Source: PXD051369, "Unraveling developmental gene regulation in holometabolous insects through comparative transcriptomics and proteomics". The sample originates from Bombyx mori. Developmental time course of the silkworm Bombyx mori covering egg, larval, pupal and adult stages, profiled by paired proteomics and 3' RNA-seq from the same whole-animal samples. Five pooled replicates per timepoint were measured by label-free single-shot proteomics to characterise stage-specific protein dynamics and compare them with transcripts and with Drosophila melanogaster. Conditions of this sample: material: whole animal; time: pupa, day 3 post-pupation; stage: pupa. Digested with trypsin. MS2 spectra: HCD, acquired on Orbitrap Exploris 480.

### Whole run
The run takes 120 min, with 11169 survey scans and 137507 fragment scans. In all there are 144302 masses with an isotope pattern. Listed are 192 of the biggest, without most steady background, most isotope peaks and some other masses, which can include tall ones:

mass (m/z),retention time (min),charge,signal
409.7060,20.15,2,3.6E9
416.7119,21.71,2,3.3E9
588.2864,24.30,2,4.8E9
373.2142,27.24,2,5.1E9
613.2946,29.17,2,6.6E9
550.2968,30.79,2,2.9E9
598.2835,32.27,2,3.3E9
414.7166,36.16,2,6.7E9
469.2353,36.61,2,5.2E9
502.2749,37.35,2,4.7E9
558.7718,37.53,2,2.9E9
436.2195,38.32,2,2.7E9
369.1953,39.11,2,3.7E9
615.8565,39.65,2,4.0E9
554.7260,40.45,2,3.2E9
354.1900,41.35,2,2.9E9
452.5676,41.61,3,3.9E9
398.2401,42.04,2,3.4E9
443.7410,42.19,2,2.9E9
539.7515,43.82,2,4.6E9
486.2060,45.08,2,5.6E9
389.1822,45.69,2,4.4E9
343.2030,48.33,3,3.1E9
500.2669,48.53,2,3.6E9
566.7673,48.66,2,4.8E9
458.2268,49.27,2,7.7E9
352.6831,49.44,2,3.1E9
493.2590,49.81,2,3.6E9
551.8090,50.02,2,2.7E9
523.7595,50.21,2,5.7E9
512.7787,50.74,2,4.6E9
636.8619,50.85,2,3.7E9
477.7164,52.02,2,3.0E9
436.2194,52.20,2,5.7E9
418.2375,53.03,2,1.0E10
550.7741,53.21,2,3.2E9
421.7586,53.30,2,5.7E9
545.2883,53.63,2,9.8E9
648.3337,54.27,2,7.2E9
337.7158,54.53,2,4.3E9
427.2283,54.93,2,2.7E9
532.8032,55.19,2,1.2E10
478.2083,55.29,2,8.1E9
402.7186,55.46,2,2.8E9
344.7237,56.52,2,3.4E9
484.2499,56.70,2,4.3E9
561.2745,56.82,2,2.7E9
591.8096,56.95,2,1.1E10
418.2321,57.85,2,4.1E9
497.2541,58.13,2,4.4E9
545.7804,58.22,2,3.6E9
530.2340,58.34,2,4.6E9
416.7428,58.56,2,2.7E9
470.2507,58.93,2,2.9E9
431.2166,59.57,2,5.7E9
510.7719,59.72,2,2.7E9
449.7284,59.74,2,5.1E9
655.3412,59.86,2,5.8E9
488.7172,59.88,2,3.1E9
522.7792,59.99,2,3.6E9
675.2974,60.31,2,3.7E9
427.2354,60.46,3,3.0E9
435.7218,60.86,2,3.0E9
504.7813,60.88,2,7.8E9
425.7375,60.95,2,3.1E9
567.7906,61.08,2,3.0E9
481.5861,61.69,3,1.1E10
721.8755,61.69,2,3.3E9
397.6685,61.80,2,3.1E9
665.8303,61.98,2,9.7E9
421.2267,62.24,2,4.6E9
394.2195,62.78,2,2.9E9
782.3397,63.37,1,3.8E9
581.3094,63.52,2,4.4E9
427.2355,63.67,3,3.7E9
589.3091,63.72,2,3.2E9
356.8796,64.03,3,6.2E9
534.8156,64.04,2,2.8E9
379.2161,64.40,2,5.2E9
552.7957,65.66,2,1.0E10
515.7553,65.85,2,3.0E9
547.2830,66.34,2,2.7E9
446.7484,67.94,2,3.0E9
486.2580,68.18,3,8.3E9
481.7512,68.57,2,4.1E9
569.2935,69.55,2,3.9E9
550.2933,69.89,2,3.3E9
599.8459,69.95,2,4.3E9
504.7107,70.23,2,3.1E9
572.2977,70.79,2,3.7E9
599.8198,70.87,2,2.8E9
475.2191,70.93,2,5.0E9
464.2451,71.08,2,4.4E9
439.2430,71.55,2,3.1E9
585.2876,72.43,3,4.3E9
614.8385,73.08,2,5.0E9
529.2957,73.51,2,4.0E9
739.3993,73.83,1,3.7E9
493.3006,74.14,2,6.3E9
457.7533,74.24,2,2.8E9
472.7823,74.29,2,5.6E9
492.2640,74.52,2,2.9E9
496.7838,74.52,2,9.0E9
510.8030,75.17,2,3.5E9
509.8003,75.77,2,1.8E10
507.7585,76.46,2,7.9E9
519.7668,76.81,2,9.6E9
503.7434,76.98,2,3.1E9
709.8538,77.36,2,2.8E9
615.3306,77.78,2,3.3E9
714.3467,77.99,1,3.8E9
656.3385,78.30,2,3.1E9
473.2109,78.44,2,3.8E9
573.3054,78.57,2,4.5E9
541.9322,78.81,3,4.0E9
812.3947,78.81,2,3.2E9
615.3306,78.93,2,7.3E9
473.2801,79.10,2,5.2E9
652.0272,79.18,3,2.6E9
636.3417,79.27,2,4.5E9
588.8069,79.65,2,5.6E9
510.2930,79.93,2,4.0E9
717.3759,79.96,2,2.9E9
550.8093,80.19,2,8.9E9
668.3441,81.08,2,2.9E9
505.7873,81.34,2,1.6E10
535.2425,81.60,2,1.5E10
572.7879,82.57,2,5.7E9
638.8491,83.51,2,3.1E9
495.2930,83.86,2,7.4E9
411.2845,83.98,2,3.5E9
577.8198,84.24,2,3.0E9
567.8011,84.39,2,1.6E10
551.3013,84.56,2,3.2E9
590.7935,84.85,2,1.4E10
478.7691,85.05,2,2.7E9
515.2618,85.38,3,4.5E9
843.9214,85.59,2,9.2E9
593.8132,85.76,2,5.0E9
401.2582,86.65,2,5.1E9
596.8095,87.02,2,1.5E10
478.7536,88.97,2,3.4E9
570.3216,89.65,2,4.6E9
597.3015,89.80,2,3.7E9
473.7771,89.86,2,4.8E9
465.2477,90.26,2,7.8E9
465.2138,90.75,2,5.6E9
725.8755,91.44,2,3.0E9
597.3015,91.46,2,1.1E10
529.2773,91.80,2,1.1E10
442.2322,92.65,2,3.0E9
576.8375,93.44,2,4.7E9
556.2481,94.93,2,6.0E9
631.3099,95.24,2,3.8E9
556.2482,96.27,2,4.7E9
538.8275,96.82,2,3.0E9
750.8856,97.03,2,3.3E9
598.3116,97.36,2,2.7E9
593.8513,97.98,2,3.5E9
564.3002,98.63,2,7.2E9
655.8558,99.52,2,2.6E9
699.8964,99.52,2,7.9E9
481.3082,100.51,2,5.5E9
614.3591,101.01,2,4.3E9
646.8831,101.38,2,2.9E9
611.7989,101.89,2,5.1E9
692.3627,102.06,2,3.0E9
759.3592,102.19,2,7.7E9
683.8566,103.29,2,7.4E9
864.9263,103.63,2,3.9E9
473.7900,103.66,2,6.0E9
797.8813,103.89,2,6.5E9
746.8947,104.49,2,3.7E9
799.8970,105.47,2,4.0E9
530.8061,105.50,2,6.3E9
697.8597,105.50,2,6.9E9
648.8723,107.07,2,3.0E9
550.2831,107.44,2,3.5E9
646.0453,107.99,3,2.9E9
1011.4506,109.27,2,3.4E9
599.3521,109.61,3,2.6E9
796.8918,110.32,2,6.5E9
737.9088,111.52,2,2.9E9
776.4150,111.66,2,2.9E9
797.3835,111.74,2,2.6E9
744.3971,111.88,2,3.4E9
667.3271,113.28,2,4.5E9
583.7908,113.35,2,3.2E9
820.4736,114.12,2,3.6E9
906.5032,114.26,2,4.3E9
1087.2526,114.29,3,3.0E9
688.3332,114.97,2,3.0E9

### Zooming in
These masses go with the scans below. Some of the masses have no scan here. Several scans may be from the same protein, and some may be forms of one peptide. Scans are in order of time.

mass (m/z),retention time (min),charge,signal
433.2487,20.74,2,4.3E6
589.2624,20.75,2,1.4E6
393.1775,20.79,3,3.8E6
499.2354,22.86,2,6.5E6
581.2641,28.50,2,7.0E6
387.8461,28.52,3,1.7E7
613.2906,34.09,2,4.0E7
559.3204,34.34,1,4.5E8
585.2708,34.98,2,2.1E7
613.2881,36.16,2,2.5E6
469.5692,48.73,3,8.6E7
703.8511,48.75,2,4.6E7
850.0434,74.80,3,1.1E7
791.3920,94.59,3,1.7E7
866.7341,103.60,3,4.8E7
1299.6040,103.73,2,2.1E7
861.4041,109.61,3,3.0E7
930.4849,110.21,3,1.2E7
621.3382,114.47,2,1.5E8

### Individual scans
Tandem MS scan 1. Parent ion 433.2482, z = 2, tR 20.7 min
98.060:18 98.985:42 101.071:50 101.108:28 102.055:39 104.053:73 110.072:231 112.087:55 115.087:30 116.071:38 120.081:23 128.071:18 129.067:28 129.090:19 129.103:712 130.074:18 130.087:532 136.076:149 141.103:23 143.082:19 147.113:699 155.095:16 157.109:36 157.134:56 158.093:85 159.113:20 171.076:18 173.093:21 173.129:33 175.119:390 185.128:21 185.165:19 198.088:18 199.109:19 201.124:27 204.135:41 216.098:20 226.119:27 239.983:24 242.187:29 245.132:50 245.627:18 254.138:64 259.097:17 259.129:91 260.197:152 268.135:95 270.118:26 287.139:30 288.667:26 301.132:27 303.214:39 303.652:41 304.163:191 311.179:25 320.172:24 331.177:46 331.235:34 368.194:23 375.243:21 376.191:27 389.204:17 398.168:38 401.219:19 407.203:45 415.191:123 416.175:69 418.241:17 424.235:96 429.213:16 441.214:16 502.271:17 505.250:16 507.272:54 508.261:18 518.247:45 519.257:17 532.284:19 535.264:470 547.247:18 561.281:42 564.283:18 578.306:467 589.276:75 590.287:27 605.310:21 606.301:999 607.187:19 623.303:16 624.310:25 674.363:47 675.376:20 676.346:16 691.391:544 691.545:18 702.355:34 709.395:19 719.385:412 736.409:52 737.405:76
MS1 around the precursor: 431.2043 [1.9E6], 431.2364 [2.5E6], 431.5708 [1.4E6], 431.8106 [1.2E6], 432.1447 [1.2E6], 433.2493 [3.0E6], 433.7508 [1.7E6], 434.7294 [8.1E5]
Putative peptide: RYSQALK - 99%
Peak identities:
  101.07 Imm-Q
  101.11 Imm-K
  112.09 Imm-R-NH3
  129.10 y1-H2O
  130.09 y1-NH3
  136.08 Imm-Y
  147.11 y1
  157.13 internal AL-CO
  185.13 internal AL
  198.09 internal SQ-H2O
  216.10 internal SQ
  242.19 y2-H2O
  259.13 b4-H2O²⁺
  260.20 y2
  268.14 b4²⁺
  303.65 b5²⁺
  320.17 b2
  331.24 y3
  407.20 b3
  507.27 a4
  535.26 b4
  578.31 a5
  589.28 b5-NH3
  606.30 b5
  691.39 a6
  702.36 b6-NH3
  709.40 y6
  719.39 b6

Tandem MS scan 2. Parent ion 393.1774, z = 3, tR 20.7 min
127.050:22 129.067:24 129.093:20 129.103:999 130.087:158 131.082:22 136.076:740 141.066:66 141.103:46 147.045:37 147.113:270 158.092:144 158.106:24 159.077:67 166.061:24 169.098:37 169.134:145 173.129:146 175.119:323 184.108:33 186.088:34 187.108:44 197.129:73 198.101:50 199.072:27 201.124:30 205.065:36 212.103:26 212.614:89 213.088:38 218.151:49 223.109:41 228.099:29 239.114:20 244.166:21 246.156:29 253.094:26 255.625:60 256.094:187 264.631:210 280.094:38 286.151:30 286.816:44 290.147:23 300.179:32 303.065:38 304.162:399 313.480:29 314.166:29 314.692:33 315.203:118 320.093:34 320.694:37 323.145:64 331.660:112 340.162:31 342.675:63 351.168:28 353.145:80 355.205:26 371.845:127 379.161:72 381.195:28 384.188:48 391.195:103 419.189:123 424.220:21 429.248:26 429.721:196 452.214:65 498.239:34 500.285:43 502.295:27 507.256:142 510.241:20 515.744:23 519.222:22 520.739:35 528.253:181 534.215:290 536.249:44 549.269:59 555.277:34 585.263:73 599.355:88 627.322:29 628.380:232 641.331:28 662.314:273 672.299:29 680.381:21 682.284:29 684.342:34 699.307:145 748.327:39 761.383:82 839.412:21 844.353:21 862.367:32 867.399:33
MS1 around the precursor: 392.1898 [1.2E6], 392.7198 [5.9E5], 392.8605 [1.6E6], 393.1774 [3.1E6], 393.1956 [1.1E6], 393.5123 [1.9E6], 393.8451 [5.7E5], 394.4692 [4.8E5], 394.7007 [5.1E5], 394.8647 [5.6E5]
Putative peptide: M(+15.99)GDPVKDDER - 99%
Peak identities:
  141.07 b2-CH4SO
  158.09 y1-NH3
  175.12 y1
  205.07 b2
  256.09 b3-CH4SO
  286.15 y2-H2O
  286.82 y7³⁺
  304.16 y2
  320.09 b3
  323.15 y5-NH3²⁺
  331.66 y5²⁺
  353.15 b4-CH4SO
  371.85 parent-CH4SO³⁺
  381.20 y6²⁺
  419.19 y3
  429.72 y7²⁺
  452.21 b5-CH4SO
  515.74 y9²⁺
  534.22 y4
  555.28 internal PVKDD
  662.31 y5
  761.38 y6
Further peaks fit a co-eluting peptide: YSREPDNPAK, charge 3, m/z 392.86; its peaks: y1 147.11, y2 218.15, y3 315.20, y4 429.25, b4 536.25, y6 641.33, b6 748.33, b7 862.37

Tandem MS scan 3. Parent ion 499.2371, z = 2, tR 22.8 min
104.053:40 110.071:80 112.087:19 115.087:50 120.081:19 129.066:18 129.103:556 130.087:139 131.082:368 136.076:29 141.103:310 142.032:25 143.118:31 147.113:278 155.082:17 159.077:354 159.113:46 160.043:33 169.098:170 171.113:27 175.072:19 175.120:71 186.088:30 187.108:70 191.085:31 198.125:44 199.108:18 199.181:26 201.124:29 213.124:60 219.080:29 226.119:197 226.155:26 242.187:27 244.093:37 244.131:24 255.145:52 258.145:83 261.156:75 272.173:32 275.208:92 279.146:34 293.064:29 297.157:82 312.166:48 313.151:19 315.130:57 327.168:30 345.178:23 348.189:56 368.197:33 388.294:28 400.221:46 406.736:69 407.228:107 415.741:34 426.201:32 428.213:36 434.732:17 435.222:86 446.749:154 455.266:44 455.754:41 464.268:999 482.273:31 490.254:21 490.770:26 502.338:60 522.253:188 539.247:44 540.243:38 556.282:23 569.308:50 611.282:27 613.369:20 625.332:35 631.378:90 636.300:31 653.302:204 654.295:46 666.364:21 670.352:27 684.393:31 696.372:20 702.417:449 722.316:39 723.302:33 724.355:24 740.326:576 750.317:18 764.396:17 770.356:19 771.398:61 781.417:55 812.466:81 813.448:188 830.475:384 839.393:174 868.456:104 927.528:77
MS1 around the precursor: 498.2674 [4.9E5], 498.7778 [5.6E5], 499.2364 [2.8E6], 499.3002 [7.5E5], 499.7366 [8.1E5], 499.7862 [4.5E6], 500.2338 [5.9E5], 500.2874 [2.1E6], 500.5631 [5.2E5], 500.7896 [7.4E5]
Putative peptide: SAVSMSSSNK - 99%
Peak identities:
  104.05 Imm-M
  129.10 y1-H2O
  130.09 y1-NH3
  131.08 a2
  147.11 y1
  159.08 b2
  244.13 y2-NH3
  258.15 b3
  261.16 y2
  327.17 b4-H2O
  345.18 b4
  348.19 y3
  435.22 y4
  522.25 y5
  722.32 y7-H2O
  723.30 y7-NH3
  740.33 y7
  839.39 y8

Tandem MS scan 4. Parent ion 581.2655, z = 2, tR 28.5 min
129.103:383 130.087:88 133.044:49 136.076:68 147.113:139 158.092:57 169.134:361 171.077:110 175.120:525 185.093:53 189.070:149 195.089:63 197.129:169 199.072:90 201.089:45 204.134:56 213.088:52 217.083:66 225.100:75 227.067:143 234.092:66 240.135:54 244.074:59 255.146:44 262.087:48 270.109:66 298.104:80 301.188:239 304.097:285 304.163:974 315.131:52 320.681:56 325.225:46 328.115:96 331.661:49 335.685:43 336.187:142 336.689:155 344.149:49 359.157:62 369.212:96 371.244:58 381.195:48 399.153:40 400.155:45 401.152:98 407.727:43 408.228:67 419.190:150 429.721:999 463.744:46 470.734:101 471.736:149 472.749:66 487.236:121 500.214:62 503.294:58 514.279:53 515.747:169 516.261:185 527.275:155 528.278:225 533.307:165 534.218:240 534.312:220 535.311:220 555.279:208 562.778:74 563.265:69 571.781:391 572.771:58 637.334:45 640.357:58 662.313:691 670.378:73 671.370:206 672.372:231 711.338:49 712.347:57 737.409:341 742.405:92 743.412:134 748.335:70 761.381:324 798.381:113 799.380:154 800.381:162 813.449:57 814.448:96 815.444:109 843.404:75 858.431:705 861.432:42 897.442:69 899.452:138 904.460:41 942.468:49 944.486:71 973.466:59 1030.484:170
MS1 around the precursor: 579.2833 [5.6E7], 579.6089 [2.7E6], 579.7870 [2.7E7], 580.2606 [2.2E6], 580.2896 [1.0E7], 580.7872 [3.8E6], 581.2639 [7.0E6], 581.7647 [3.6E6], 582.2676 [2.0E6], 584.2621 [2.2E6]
Against scan 2, the neutral mass is about 15.99 Da lighter. Recurring here: scan 2's y3, y4, y5, y5²⁺, y6, y6²⁺, y7²⁺ and y9²⁺. Shifted by that mass: that scan's b2 to 189.07, b3 to 304.10.
Putative peptide: MGDPVKDDER - 99%
Peak identities:
  158.09 y1-NH3
  169.13 internal PV-CO
  175.12 y1
  185.09 internal DP-CO
  189.07 b2
  197.13 internal PV
  213.09 internal DP
  270.11 internal GDP
  304.10 b3
  304.16 y2
  325.23 internal PVK
  331.66 y5²⁺
  359.16 internal KDD
  381.20 y6²⁺
  401.15 b4
  419.19 y3
  429.72 y7²⁺
  487.24 y8²⁺
  500.21 b5
  515.75 y9²⁺
  534.22 y4
  555.28 internal PVKDD
  662.31 y5
  761.38 y6
  858.43 y7
  973.47 y8
  1030.48 y9

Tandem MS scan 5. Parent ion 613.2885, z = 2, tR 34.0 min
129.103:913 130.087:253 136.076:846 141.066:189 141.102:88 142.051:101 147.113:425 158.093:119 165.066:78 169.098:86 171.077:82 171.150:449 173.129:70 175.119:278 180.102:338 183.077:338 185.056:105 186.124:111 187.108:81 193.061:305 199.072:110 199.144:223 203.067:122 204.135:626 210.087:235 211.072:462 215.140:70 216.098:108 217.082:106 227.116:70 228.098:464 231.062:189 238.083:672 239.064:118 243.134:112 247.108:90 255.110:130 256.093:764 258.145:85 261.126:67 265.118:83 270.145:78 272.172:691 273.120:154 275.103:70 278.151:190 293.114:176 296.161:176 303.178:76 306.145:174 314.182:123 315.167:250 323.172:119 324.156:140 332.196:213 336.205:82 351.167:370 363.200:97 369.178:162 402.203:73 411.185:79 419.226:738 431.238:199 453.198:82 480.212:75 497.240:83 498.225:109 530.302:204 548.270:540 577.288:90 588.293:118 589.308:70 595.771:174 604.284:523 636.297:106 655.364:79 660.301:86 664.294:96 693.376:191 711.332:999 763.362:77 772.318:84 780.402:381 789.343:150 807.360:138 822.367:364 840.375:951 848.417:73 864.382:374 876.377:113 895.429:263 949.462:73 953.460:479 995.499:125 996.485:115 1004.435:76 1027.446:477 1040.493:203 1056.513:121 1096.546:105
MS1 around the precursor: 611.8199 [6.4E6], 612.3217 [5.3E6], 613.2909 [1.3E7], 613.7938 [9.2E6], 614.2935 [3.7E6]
Putative peptide: (+57.02)-QSLEYESQGK - 60%
Peak identities:
  129.10 y1-H2O
  130.09 y1-NH3
  136.08 Imm-Y
  147.11 y1
  158.09 a1
  186.12 y2-H2O
  187.11 y2-NH3
  199.07 internal ES-H2O
  204.14 y2
  215.14 internal LE-CO
  216.10 internal SQ
  217.08 internal ES
  243.13 internal LE
  255.11 b2-H2O
  256.09 b2-NH3
  265.12 internal EY-CO
  273.12 b2
  275.10 internal EY-H2O
  293.11 internal EY
  314.18 y3-H2O
  315.17 y3-NH3
  332.20 y3
  369.18 b3-NH3
  402.20 y4-NH3
  419.23 y4
  497.24 b4-H2O
  498.23 b4-NH3
  548.27 y5
  604.28 parent-H2O²⁺
  660.30 b5-H2O
  711.33 y6
  789.34 b6-H2O
  807.36 b6
  822.37 y7-H2O
  840.38 y7
  876.38 b7-H2O
  953.46 y8
  1004.44 b8-H2O
  1040.49 y9

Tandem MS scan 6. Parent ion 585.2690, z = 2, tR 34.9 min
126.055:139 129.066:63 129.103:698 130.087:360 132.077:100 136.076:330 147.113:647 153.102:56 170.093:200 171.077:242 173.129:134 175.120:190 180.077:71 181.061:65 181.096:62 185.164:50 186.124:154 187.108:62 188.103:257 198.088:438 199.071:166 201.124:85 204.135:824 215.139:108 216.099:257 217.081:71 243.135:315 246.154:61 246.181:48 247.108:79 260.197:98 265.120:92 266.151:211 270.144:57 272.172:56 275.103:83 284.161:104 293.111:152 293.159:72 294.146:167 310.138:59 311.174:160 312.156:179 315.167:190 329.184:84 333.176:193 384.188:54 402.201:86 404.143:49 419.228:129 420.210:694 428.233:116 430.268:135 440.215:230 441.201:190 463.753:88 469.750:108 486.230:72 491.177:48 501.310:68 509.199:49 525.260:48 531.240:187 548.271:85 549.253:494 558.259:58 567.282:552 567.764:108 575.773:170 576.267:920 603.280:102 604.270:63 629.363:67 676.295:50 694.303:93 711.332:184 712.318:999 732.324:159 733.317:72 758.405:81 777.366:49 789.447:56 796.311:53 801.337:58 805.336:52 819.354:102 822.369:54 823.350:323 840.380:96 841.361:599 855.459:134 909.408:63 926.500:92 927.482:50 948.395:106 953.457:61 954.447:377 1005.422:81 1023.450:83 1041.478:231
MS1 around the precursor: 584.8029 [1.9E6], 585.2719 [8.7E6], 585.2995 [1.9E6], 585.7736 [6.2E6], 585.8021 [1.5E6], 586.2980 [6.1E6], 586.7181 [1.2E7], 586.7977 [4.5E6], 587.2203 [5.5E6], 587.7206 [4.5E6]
Putative peptide: QSLEYESQ(+0.98)GK - 99%
Peak identities:
  129.10 y1-H2O
  130.09 y1-NH3
  136.08 Imm-Y
  147.11 y1
  173.13 internal SL-CO
  186.12 y2-H2O
  187.11 y2-NH3
  188.10 a2
  198.09 b2-H2O
  199.07 b2-NH3
  201.12 internal SL
  204.14 y2
  215.14 internal LE-CO
  216.10 b2
  217.08 internal ES
  243.14 internal LE
  311.17 b3-H2O
  312.16 b3-NH3
  315.17 y3-H2O
  329.18 b3
  333.18 y3
  402.20 y4-H2O
  420.21 y4
  440.22 b4-H2O
  441.20 b4-NH3
  531.24 y5-H2O
  549.25 y5
  576.27 parent-H2O²⁺
  603.28 b5-H2O
  694.30 y6-H2O
  712.32 y6
  732.32 b6-H2O
  819.35 b7-H2O
  823.35 y7-H2O
  841.36 y7
  948.40 b8-H2O
  954.45 y8
  1005.42 b9-H2O
  1041.48 y9

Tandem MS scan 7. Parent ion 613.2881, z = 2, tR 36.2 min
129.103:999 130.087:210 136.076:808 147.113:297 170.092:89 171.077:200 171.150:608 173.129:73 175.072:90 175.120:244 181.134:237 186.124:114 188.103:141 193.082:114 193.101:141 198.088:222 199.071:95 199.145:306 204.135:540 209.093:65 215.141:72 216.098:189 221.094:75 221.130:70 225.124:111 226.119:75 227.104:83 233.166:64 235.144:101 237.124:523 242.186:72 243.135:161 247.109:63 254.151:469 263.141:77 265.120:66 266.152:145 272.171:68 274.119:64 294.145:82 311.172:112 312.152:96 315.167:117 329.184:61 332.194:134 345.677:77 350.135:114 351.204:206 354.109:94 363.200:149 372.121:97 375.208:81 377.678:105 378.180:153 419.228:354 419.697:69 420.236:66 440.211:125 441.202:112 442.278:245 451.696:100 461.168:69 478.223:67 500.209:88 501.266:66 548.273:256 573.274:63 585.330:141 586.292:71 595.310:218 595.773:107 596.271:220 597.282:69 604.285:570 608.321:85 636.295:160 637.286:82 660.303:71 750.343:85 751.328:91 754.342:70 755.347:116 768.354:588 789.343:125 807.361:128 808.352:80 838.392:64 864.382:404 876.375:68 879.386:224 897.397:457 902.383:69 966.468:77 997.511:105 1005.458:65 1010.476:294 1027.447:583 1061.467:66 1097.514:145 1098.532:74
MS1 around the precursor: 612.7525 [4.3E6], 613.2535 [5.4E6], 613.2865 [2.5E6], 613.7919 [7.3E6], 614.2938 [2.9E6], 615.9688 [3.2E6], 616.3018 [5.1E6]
Putative peptide: QSLEYE(+57.02)SQGK - 30%
Peak identities:
  129.10 y1-H2O
  130.09 y1-NH3
  136.08 Imm-Y
  147.11 y1
  186.12 y2-H2O
  188.10 a2
  198.09 b2-H2O
  199.07 b2-NH3
  204.14 y2
  216.10 b2
  294.15 y5-H2O²⁺
  311.17 b3-H2O
  312.15 b3-NH3
  315.17 y3-NH3
  329.18 b3
  332.19 y3
  419.23 y4
  440.21 b4-H2O
  441.20 b4-NH3
  604.29 parent-H2O²⁺
  750.34 y6-H2O
  751.33 y6-NH3
  768.35 y6
  789.34 b6-H2O
  807.36 b6
  876.38 b7-H2O
  879.39 y7-H2O
  897.40 y7
  1010.48 y8
  1097.51 y9

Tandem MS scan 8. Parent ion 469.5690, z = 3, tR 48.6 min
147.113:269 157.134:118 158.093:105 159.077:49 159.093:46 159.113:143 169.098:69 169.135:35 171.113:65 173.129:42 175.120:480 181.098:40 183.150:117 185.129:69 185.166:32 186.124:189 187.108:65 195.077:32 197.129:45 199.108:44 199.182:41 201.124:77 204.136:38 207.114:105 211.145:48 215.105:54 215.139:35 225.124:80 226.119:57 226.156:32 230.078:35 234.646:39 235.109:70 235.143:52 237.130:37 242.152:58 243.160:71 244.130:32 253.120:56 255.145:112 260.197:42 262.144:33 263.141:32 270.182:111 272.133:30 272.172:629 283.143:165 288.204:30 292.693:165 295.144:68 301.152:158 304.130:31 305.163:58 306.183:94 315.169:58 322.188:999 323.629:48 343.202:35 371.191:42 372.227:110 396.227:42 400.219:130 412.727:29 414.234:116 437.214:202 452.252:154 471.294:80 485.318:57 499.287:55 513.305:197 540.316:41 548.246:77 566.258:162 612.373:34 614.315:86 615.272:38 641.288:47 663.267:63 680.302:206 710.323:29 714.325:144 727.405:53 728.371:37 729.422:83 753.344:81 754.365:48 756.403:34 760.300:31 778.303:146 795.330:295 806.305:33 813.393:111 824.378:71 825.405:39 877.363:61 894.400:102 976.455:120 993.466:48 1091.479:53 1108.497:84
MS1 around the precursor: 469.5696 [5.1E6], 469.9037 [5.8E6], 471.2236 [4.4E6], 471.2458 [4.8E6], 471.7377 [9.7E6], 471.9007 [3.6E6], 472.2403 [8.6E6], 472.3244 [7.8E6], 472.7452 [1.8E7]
Putative peptide: IGKDVVN(+0.98)NEDFR - 99%
Peak identities:
  158.09 y1-NH3
  171.11 b2
  175.12 y1
  199.11 b4-NH3²⁺
  301.15 internal GKD
  305.16 y2-NH3
  322.19 y2
  343.20 internal KDV
  396.23 b4-H2O
  400.22 internal GKDV
  414.23 b4
  437.21 y3
  513.31 b5
  548.25 y4-H2O
  566.26 y4
  612.37 b6
  680.30 y5
  727.41 b7
  778.30 y6-NH3
  795.33 y6
  877.36 y7-NH3
  894.40 y7
  993.47 y8
  1108.50 y9

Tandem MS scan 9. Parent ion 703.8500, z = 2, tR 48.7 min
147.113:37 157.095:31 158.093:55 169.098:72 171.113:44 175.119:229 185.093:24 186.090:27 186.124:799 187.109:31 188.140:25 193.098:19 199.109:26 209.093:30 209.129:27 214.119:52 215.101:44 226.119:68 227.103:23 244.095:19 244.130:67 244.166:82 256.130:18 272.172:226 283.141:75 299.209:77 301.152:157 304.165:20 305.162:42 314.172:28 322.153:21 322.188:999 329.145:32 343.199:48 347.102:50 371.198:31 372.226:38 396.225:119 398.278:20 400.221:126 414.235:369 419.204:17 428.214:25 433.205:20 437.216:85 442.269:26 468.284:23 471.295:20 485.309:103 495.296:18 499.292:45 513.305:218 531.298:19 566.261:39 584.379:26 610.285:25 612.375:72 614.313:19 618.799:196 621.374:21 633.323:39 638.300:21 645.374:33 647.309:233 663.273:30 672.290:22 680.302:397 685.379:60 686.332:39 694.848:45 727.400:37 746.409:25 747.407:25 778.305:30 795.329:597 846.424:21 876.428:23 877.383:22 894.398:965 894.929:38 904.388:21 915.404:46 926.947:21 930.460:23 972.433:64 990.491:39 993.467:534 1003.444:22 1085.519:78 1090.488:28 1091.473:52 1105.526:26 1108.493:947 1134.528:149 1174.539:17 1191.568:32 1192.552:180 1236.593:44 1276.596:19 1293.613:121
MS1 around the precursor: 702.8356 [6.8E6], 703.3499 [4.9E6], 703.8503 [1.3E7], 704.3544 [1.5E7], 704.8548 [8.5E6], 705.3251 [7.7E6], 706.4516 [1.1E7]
Same neutral mass as scan 8, at another charge and at about the same time. Recurring here: that scan's y2, y3, y4, y5, y6, y7, y8 and y9.
Putative peptide: IGKDVVN(+0.98)NEDFR - 99%
Peak identities:
  158.09 y1-NH3
  171.11 b2
  175.12 y1
  186.12 internal GK
  187.11 internal DV-CO
  215.10 internal DV
  244.10 internal NE
  244.13 internal KD
  299.21 b3
  301.15 internal GKD
  305.16 y2-NH3
  314.17 internal DVV
  322.19 y2
  329.15 internal VN(+0.98)N
  343.20 internal KDV
  396.23 b4-H2O
  400.22 internal GKDV
  414.24 b4
  419.20 y3-H2O
  428.21 internal VVN(+0.98)N
  437.22 y3
  442.27 internal KDVV
  485.31 a5
  495.30 b5-H2O
  513.31 b5
  566.26 y4
  584.38 a6
  610.29 y10-NH3²⁺
  612.38 b6
  618.80 y10²⁺
  638.30 y11-H2O²⁺
  647.31 y11²⁺
  663.27 y5-NH3
  680.30 y5
  694.85 parent-H2O²⁺
  727.40 b7
  778.31 y6-NH3
  795.33 y6
  894.40 y7
  993.47 y8
  1085.52 b10
  1090.49 y9-H2O
  1091.47 y9-NH3
  1108.49 y9
  1236.59 y10
  1276.60 y11-NH3
  1293.61 y11

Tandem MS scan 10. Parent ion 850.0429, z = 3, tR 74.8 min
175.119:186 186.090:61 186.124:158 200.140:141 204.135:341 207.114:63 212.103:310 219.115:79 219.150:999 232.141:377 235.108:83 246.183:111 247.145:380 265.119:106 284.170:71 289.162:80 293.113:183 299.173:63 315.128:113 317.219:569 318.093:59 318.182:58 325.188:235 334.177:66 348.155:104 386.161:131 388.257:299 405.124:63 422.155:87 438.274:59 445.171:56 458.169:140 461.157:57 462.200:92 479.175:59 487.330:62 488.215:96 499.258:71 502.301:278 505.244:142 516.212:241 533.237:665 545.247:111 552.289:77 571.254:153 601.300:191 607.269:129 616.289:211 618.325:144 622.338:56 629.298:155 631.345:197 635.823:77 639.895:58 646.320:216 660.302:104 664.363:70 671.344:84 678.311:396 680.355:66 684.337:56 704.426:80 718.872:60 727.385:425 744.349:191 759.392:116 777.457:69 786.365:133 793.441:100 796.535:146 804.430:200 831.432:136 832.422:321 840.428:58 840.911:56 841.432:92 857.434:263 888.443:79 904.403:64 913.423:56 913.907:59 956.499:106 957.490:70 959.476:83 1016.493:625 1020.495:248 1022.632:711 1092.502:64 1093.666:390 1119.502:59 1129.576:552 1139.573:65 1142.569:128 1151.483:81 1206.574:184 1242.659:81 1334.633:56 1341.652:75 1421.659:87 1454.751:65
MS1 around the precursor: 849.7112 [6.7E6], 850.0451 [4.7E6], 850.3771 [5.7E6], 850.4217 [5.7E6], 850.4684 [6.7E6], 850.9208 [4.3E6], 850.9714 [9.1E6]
Putative peptide: VFSSDDATDSTSQWYLQAM(+15.99)NHK at M+1 - 98%
Peak identities:
  219.15 a2
  247.15 b2
  284.17 y2
  334.18 b3
  545.25 y4
  552.29 y5-CH4SO
  616.29 y5
  744.35 y6
  857.43 y7
  904.40 y15-H2O²⁺
  913.42 y15²⁺
  956.50 y8-CH4SO
  1020.50 y8
  1142.57 y9-CH4SO
  1206.57 y9
  1334.63 y10
  1421.66 y11

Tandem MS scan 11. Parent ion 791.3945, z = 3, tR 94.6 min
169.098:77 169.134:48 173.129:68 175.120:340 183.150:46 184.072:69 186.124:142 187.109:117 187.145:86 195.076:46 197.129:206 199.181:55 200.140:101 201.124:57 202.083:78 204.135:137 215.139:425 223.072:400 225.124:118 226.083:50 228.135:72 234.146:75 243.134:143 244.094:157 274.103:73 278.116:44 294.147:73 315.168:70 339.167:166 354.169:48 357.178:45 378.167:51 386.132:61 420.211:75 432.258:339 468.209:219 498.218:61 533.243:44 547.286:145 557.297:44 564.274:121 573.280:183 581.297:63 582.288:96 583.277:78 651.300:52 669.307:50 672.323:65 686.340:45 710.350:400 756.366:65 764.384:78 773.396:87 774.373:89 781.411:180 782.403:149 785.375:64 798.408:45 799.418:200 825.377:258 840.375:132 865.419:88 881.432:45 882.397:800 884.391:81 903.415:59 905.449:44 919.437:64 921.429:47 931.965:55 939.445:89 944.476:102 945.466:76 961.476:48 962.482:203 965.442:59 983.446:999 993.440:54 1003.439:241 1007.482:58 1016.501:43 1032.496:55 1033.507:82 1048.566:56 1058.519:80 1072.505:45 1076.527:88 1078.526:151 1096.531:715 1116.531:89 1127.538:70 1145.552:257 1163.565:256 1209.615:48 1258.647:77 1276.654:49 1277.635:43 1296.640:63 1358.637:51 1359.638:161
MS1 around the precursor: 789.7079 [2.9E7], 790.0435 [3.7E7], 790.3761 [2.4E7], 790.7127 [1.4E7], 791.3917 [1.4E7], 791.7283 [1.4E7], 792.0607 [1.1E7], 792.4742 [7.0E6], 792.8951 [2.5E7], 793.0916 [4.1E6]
Putative peptide: ELEEK(+57.02)LYNSILTGDYDSAVR - 65% / ELEE(+57.02)KLYNSILTGDYDSAVR - 5%
Peak identities for the first candidate:
  173.13 internal SI-CO
  175.12 y1
  184.07 internal NS-H2O
  201.12 internal SI
  202.08 internal NS
  215.14 a2
  225.12 b2-H2O
  243.13 b2
  274.10 internal TGD
  278.12 internal YN
  315.17 internal EK(+57.02)
  354.17 b3-H2O
  432.26 y4
  547.29 y5
  557.30 internal LEEK(+57.02)
  573.28 b9-H2O²⁺
  582.29 b9²⁺
  669.31 b5-NH3
  686.34 b5
  710.35 y6
  781.41 b6-H2O
  782.40 b6-NH3
  799.42 b6
  825.38 y7
  882.40 y8
  944.48 b7-H2O
  945.47 b7-NH3
  962.48 b7
  965.44 y9-H2O
  983.45 y9
  1058.52 b8-H2O
  1076.53 b8
  1078.53 y10-H2O
  1096.53 y10
  1145.55 b9-H2O
  1163.57 b9
  1209.62 y11
  1258.65 b10-H2O
  1276.65 b10
  1296.64 y12

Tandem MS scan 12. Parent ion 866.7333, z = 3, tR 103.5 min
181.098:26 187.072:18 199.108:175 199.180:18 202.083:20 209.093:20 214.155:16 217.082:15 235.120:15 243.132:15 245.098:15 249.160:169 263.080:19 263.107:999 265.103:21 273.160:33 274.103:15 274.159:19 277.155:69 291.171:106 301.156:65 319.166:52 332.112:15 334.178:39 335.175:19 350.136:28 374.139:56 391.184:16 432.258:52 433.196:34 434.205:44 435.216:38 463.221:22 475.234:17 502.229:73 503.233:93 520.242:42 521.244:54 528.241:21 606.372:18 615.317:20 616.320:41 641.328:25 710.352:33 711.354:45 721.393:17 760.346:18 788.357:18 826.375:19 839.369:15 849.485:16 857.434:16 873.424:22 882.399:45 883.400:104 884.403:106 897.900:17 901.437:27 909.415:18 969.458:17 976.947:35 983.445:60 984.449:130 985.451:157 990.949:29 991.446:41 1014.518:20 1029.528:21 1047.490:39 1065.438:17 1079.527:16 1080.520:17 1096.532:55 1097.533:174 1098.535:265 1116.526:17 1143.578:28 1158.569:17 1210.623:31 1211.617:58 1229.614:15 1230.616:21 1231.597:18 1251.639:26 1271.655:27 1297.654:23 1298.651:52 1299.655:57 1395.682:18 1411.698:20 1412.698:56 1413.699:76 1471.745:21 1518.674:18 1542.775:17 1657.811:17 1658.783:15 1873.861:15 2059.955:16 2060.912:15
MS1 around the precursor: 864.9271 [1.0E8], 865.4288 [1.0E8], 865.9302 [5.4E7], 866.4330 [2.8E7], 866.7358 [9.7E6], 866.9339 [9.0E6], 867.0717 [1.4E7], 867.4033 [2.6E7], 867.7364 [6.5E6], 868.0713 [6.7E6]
Putative peptide: IYGESEDAAEKPHYFGWLIEPM(+15.99) - 90%
Peak identities:
  199.11 y2-CH4SO
  245.10 y2-H2O
  249.16 a2
  263.11 y2
  274.10 internal GES
  277.16 b2
  332.11 internal SED
  334.18 b3
  350.14 internal YGE
  374.14 y3-H2O
  463.22 b4
  788.36 internal PHYFGW
  897.90 b16²⁺
  990.95 b17²⁺
  991.45 b17²⁺ iso1
  1047.49 b18²⁺
  1065.44 b10

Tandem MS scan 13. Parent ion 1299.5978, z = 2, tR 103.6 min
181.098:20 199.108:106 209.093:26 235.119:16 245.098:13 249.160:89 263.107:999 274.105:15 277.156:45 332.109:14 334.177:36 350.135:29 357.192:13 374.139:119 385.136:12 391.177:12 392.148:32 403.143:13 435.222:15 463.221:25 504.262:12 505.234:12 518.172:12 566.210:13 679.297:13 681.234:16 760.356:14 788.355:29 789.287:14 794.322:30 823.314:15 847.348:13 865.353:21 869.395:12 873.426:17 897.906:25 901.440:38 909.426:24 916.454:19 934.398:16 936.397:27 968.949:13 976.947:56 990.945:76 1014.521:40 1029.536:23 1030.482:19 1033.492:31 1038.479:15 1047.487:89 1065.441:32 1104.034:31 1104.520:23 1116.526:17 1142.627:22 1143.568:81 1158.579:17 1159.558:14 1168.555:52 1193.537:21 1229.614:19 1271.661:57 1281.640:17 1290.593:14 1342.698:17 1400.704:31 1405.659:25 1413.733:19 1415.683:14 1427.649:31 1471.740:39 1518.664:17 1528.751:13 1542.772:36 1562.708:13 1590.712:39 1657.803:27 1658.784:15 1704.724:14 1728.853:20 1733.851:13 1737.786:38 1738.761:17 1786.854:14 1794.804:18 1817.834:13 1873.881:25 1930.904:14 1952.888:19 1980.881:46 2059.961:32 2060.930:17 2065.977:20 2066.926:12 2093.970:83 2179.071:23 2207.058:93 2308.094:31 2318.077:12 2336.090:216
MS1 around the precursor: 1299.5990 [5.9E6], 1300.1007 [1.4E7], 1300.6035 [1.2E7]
The same neutral mass as scan 12, in a different charge state and at about the same time. Shared peaks include scan 12's b2, b3, b4, b10, b16²⁺, b17²⁺, b18²⁺ and y2.
Putative peptide: IYGESEDAAEKPHYFGWLIEPM(+15.99) - 98%
Peak identities:
  199.11 y2-CH4SO
  235.12 internal PH
  245.10 y2-H2O
  249.16 a2
  263.11 y2
  274.11 internal GES
  277.16 b2
  332.11 internal SED
  334.18 b3
  350.14 internal YGE
  357.19 internal GWL
  374.14 y3-H2O
  391.18 internal FGW
  392.15 y3
  435.22 a4
  463.22 b4
  504.26 internal FGWL
  505.23 y4
  679.30 b6
  788.36 internal PHYFGW
  794.32 b7
  847.35 b8-H2O
  865.35 b8
  869.40 b15²⁺
  897.91 b16²⁺
  936.40 b9
  990.95 b17²⁺
  1038.48 b18-H2O²⁺
  1047.49 b18²⁺
  1065.44 b10
  1104.03 b19²⁺
  1168.56 b20²⁺
  1193.54 b11
  1290.59 b12
  1405.66 y11
  1427.65 b13
  1562.71 a14
  1590.71 b14
  1733.85 y14
  1737.79 b15
  1786.85 y15-H2O
  1794.80 b16
  1952.89 a17
  1980.88 b17
  2065.98 a18
  2093.97 b18
  2179.07 a19
  2207.06 b19
  2308.09 a20
  2318.08 b20-H2O
  2336.09 b20

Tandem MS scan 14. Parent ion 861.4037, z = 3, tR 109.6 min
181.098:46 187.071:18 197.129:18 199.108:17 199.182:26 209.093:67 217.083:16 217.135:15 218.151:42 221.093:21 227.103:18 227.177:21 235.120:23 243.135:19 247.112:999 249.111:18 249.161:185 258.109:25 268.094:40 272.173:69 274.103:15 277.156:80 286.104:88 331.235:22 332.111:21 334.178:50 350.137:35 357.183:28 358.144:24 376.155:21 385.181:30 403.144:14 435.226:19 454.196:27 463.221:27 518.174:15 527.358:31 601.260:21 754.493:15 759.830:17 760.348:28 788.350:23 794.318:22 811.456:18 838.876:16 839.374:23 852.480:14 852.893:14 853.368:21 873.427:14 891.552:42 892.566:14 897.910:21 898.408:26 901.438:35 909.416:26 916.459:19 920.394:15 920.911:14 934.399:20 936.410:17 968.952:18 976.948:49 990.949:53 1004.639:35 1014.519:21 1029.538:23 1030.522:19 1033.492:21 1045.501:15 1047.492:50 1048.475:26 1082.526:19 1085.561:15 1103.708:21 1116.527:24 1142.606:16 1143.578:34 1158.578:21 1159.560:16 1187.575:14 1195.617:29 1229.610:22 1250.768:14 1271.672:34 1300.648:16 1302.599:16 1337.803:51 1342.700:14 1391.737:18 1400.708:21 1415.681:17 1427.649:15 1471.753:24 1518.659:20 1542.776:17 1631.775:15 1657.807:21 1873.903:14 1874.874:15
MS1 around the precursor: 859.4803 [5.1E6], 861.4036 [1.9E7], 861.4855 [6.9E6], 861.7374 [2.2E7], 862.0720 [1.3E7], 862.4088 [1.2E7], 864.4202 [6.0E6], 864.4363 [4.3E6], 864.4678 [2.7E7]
Against scan 12, this peptide measures about 15.99 Da lighter. The peaks in common include that scan's b2, b3, b4, b16²⁺, b17²⁺ and b18²⁺. Shifted by that mass: scan 12's y2 to 247.11.
Putative peptide: IYGESEDAAEKPHYFGWLIEPM - 99%
Peak identities:
  187.07 internal GE
  199.11 internal EP-CO
  199.18 internal LI-CO
  209.09 internal EP-H2O
  217.08 internal ES
  221.09 internal YG
  227.10 internal EP
  227.18 internal LI
  235.12 internal PH
  243.14 internal IE
  247.11 y2
  249.16 a2
  258.11 internal DAA
  274.10 internal GES
  277.16 b2
  332.11 internal SED
  334.18 b3
  350.14 internal YGE
  358.14 y3-H2O
  376.16 y3
  435.23 a4
  463.22 b4
  788.35 internal PHYFGW
  794.32 b7
  897.91 b16²⁺
  898.41 b16²⁺ iso1
  990.95 b17²⁺
  1047.49 b18²⁺
  1427.65 b13

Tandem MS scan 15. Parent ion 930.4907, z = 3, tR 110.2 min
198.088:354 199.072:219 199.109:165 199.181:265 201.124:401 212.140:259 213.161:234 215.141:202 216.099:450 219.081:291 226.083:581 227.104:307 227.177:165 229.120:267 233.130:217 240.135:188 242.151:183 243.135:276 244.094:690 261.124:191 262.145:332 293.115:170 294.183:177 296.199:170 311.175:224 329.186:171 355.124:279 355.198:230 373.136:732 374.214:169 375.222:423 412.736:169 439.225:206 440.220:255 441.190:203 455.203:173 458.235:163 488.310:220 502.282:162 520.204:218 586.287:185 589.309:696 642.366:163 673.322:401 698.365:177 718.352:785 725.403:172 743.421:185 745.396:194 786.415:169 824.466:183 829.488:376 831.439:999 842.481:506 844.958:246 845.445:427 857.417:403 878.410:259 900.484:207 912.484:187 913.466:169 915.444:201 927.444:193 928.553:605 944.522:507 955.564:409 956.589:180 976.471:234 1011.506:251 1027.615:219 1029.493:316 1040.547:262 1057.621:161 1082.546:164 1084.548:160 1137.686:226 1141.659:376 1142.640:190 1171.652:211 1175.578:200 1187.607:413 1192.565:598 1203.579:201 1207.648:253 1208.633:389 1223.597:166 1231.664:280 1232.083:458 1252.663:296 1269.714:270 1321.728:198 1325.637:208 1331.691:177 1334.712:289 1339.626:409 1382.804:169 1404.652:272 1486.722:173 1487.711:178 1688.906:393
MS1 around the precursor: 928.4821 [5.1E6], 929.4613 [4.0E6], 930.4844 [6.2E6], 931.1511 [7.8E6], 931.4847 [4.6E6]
Putative peptide: QSLEYESQGKGSIIQNVVNNLIIDK - 90%
Peak identities:
  198.09 b2-H2O
  199.07 b2-NH3
  216.10 b2
  262.15 y2
  311.18 b3-H2O
  329.19 b3
  375.22 y3
  440.22 b4-H2O
  441.19 b4-NH3
  488.31 y4
  829.49 y7
  928.55 y8
  1027.62 y9
  1029.49 b19-NH3²⁺
  1141.66 y10
  1269.71 y11
  1382.80 y12

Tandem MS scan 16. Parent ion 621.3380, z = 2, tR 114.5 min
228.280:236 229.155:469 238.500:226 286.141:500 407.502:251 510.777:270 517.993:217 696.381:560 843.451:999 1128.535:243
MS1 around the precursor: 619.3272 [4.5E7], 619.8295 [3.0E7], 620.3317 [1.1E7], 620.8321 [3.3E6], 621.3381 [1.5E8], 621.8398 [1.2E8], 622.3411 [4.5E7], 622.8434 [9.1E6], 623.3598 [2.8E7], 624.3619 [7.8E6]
Putative peptide: GDLLFFIFNR - 90%
Peak identities:
  286.14 b3
  696.38 y5
  843.45 y6

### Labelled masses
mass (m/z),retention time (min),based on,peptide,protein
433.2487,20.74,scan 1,RYSQALK,30K protein 15 (H9B448)
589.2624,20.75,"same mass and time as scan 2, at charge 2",M(+15.99)GDPVKDDER,30K protein 15 (H9B448)
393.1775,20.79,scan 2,M(+15.99)GDPVKDDER,30K protein 15 (H9B448)
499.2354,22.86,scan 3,SAVSMSSSNK,Low molecular mass lipoprotein PBMHPC-23 (P09338)
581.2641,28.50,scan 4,MGDPVKDDER,30K protein 15 (H9B448)
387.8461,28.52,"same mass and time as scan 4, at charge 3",MGDPVKDDER,30K protein 15 (H9B448)
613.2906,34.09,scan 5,(+57.02)-QSLEYESQGK (uncertain),"Low molecular mass lipoprotein PBMHPC-23 (P09338), if the peptide is right"
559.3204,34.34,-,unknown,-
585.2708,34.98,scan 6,QSLEYESQ(+0.98)GK,Low molecular mass lipoprotein PBMHPC-23 (P09338)
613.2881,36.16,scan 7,QSLEYE(+57.02)SQGK (only a guess),"Low molecular mass lipoprotein PBMHPC-23 (P09338), if the peptide is right"
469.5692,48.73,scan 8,IGKDVVN(+0.98)NEDFR,30K protein 15 (H9B448)
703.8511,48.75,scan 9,IGKDVVN(+0.98)NEDFR,30K protein 15 (H9B448)
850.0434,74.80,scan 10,VFSSDDATDSTSQWYLQAM(+15.99)NHK at M+1,30K protein 15 (H9B448)
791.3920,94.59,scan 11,ELEEK(+57.02)LYNSILTGDYDSAVR (uncertain),"Low molecular mass lipoprotein PBMHPC-23 (P09338) (or a close relative), if the peptide is right"
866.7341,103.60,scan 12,IYGESEDAAEKPHYFGWLIEPM(+15.99),30K protein 15 (H9B448)
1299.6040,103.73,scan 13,IYGESEDAAEKPHYFGWLIEPM(+15.99),30K protein 15 (H9B448)
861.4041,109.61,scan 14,IYGESEDAAEKPHYFGWLIEPM,30K protein 15 (H9B448)
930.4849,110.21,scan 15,QSLEYESQGKGSIIQNVVNNLIIDK,Low molecular mass lipoprotein PBMHPC-23 (P09338)
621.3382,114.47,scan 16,GDLLFFIFNR,30K protein 15 (H9B448)

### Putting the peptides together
- Scans 1, 2, 4, 8, 9, 10, 12, 13, 14 and 16: 6 peptides of 30K protein 15 (101746088, H9B448). These scans cover residues 173-182 and 184-256 of its 256 residues.
- Scans 3, 6 and 15: 3 peptides of Low molecular mass lipoprotein PBMHPC-23 (P09338). These scans cover residues 22-31 and 52-76 of its 264 residues. Scans 5, 7 and 11 may belong here too.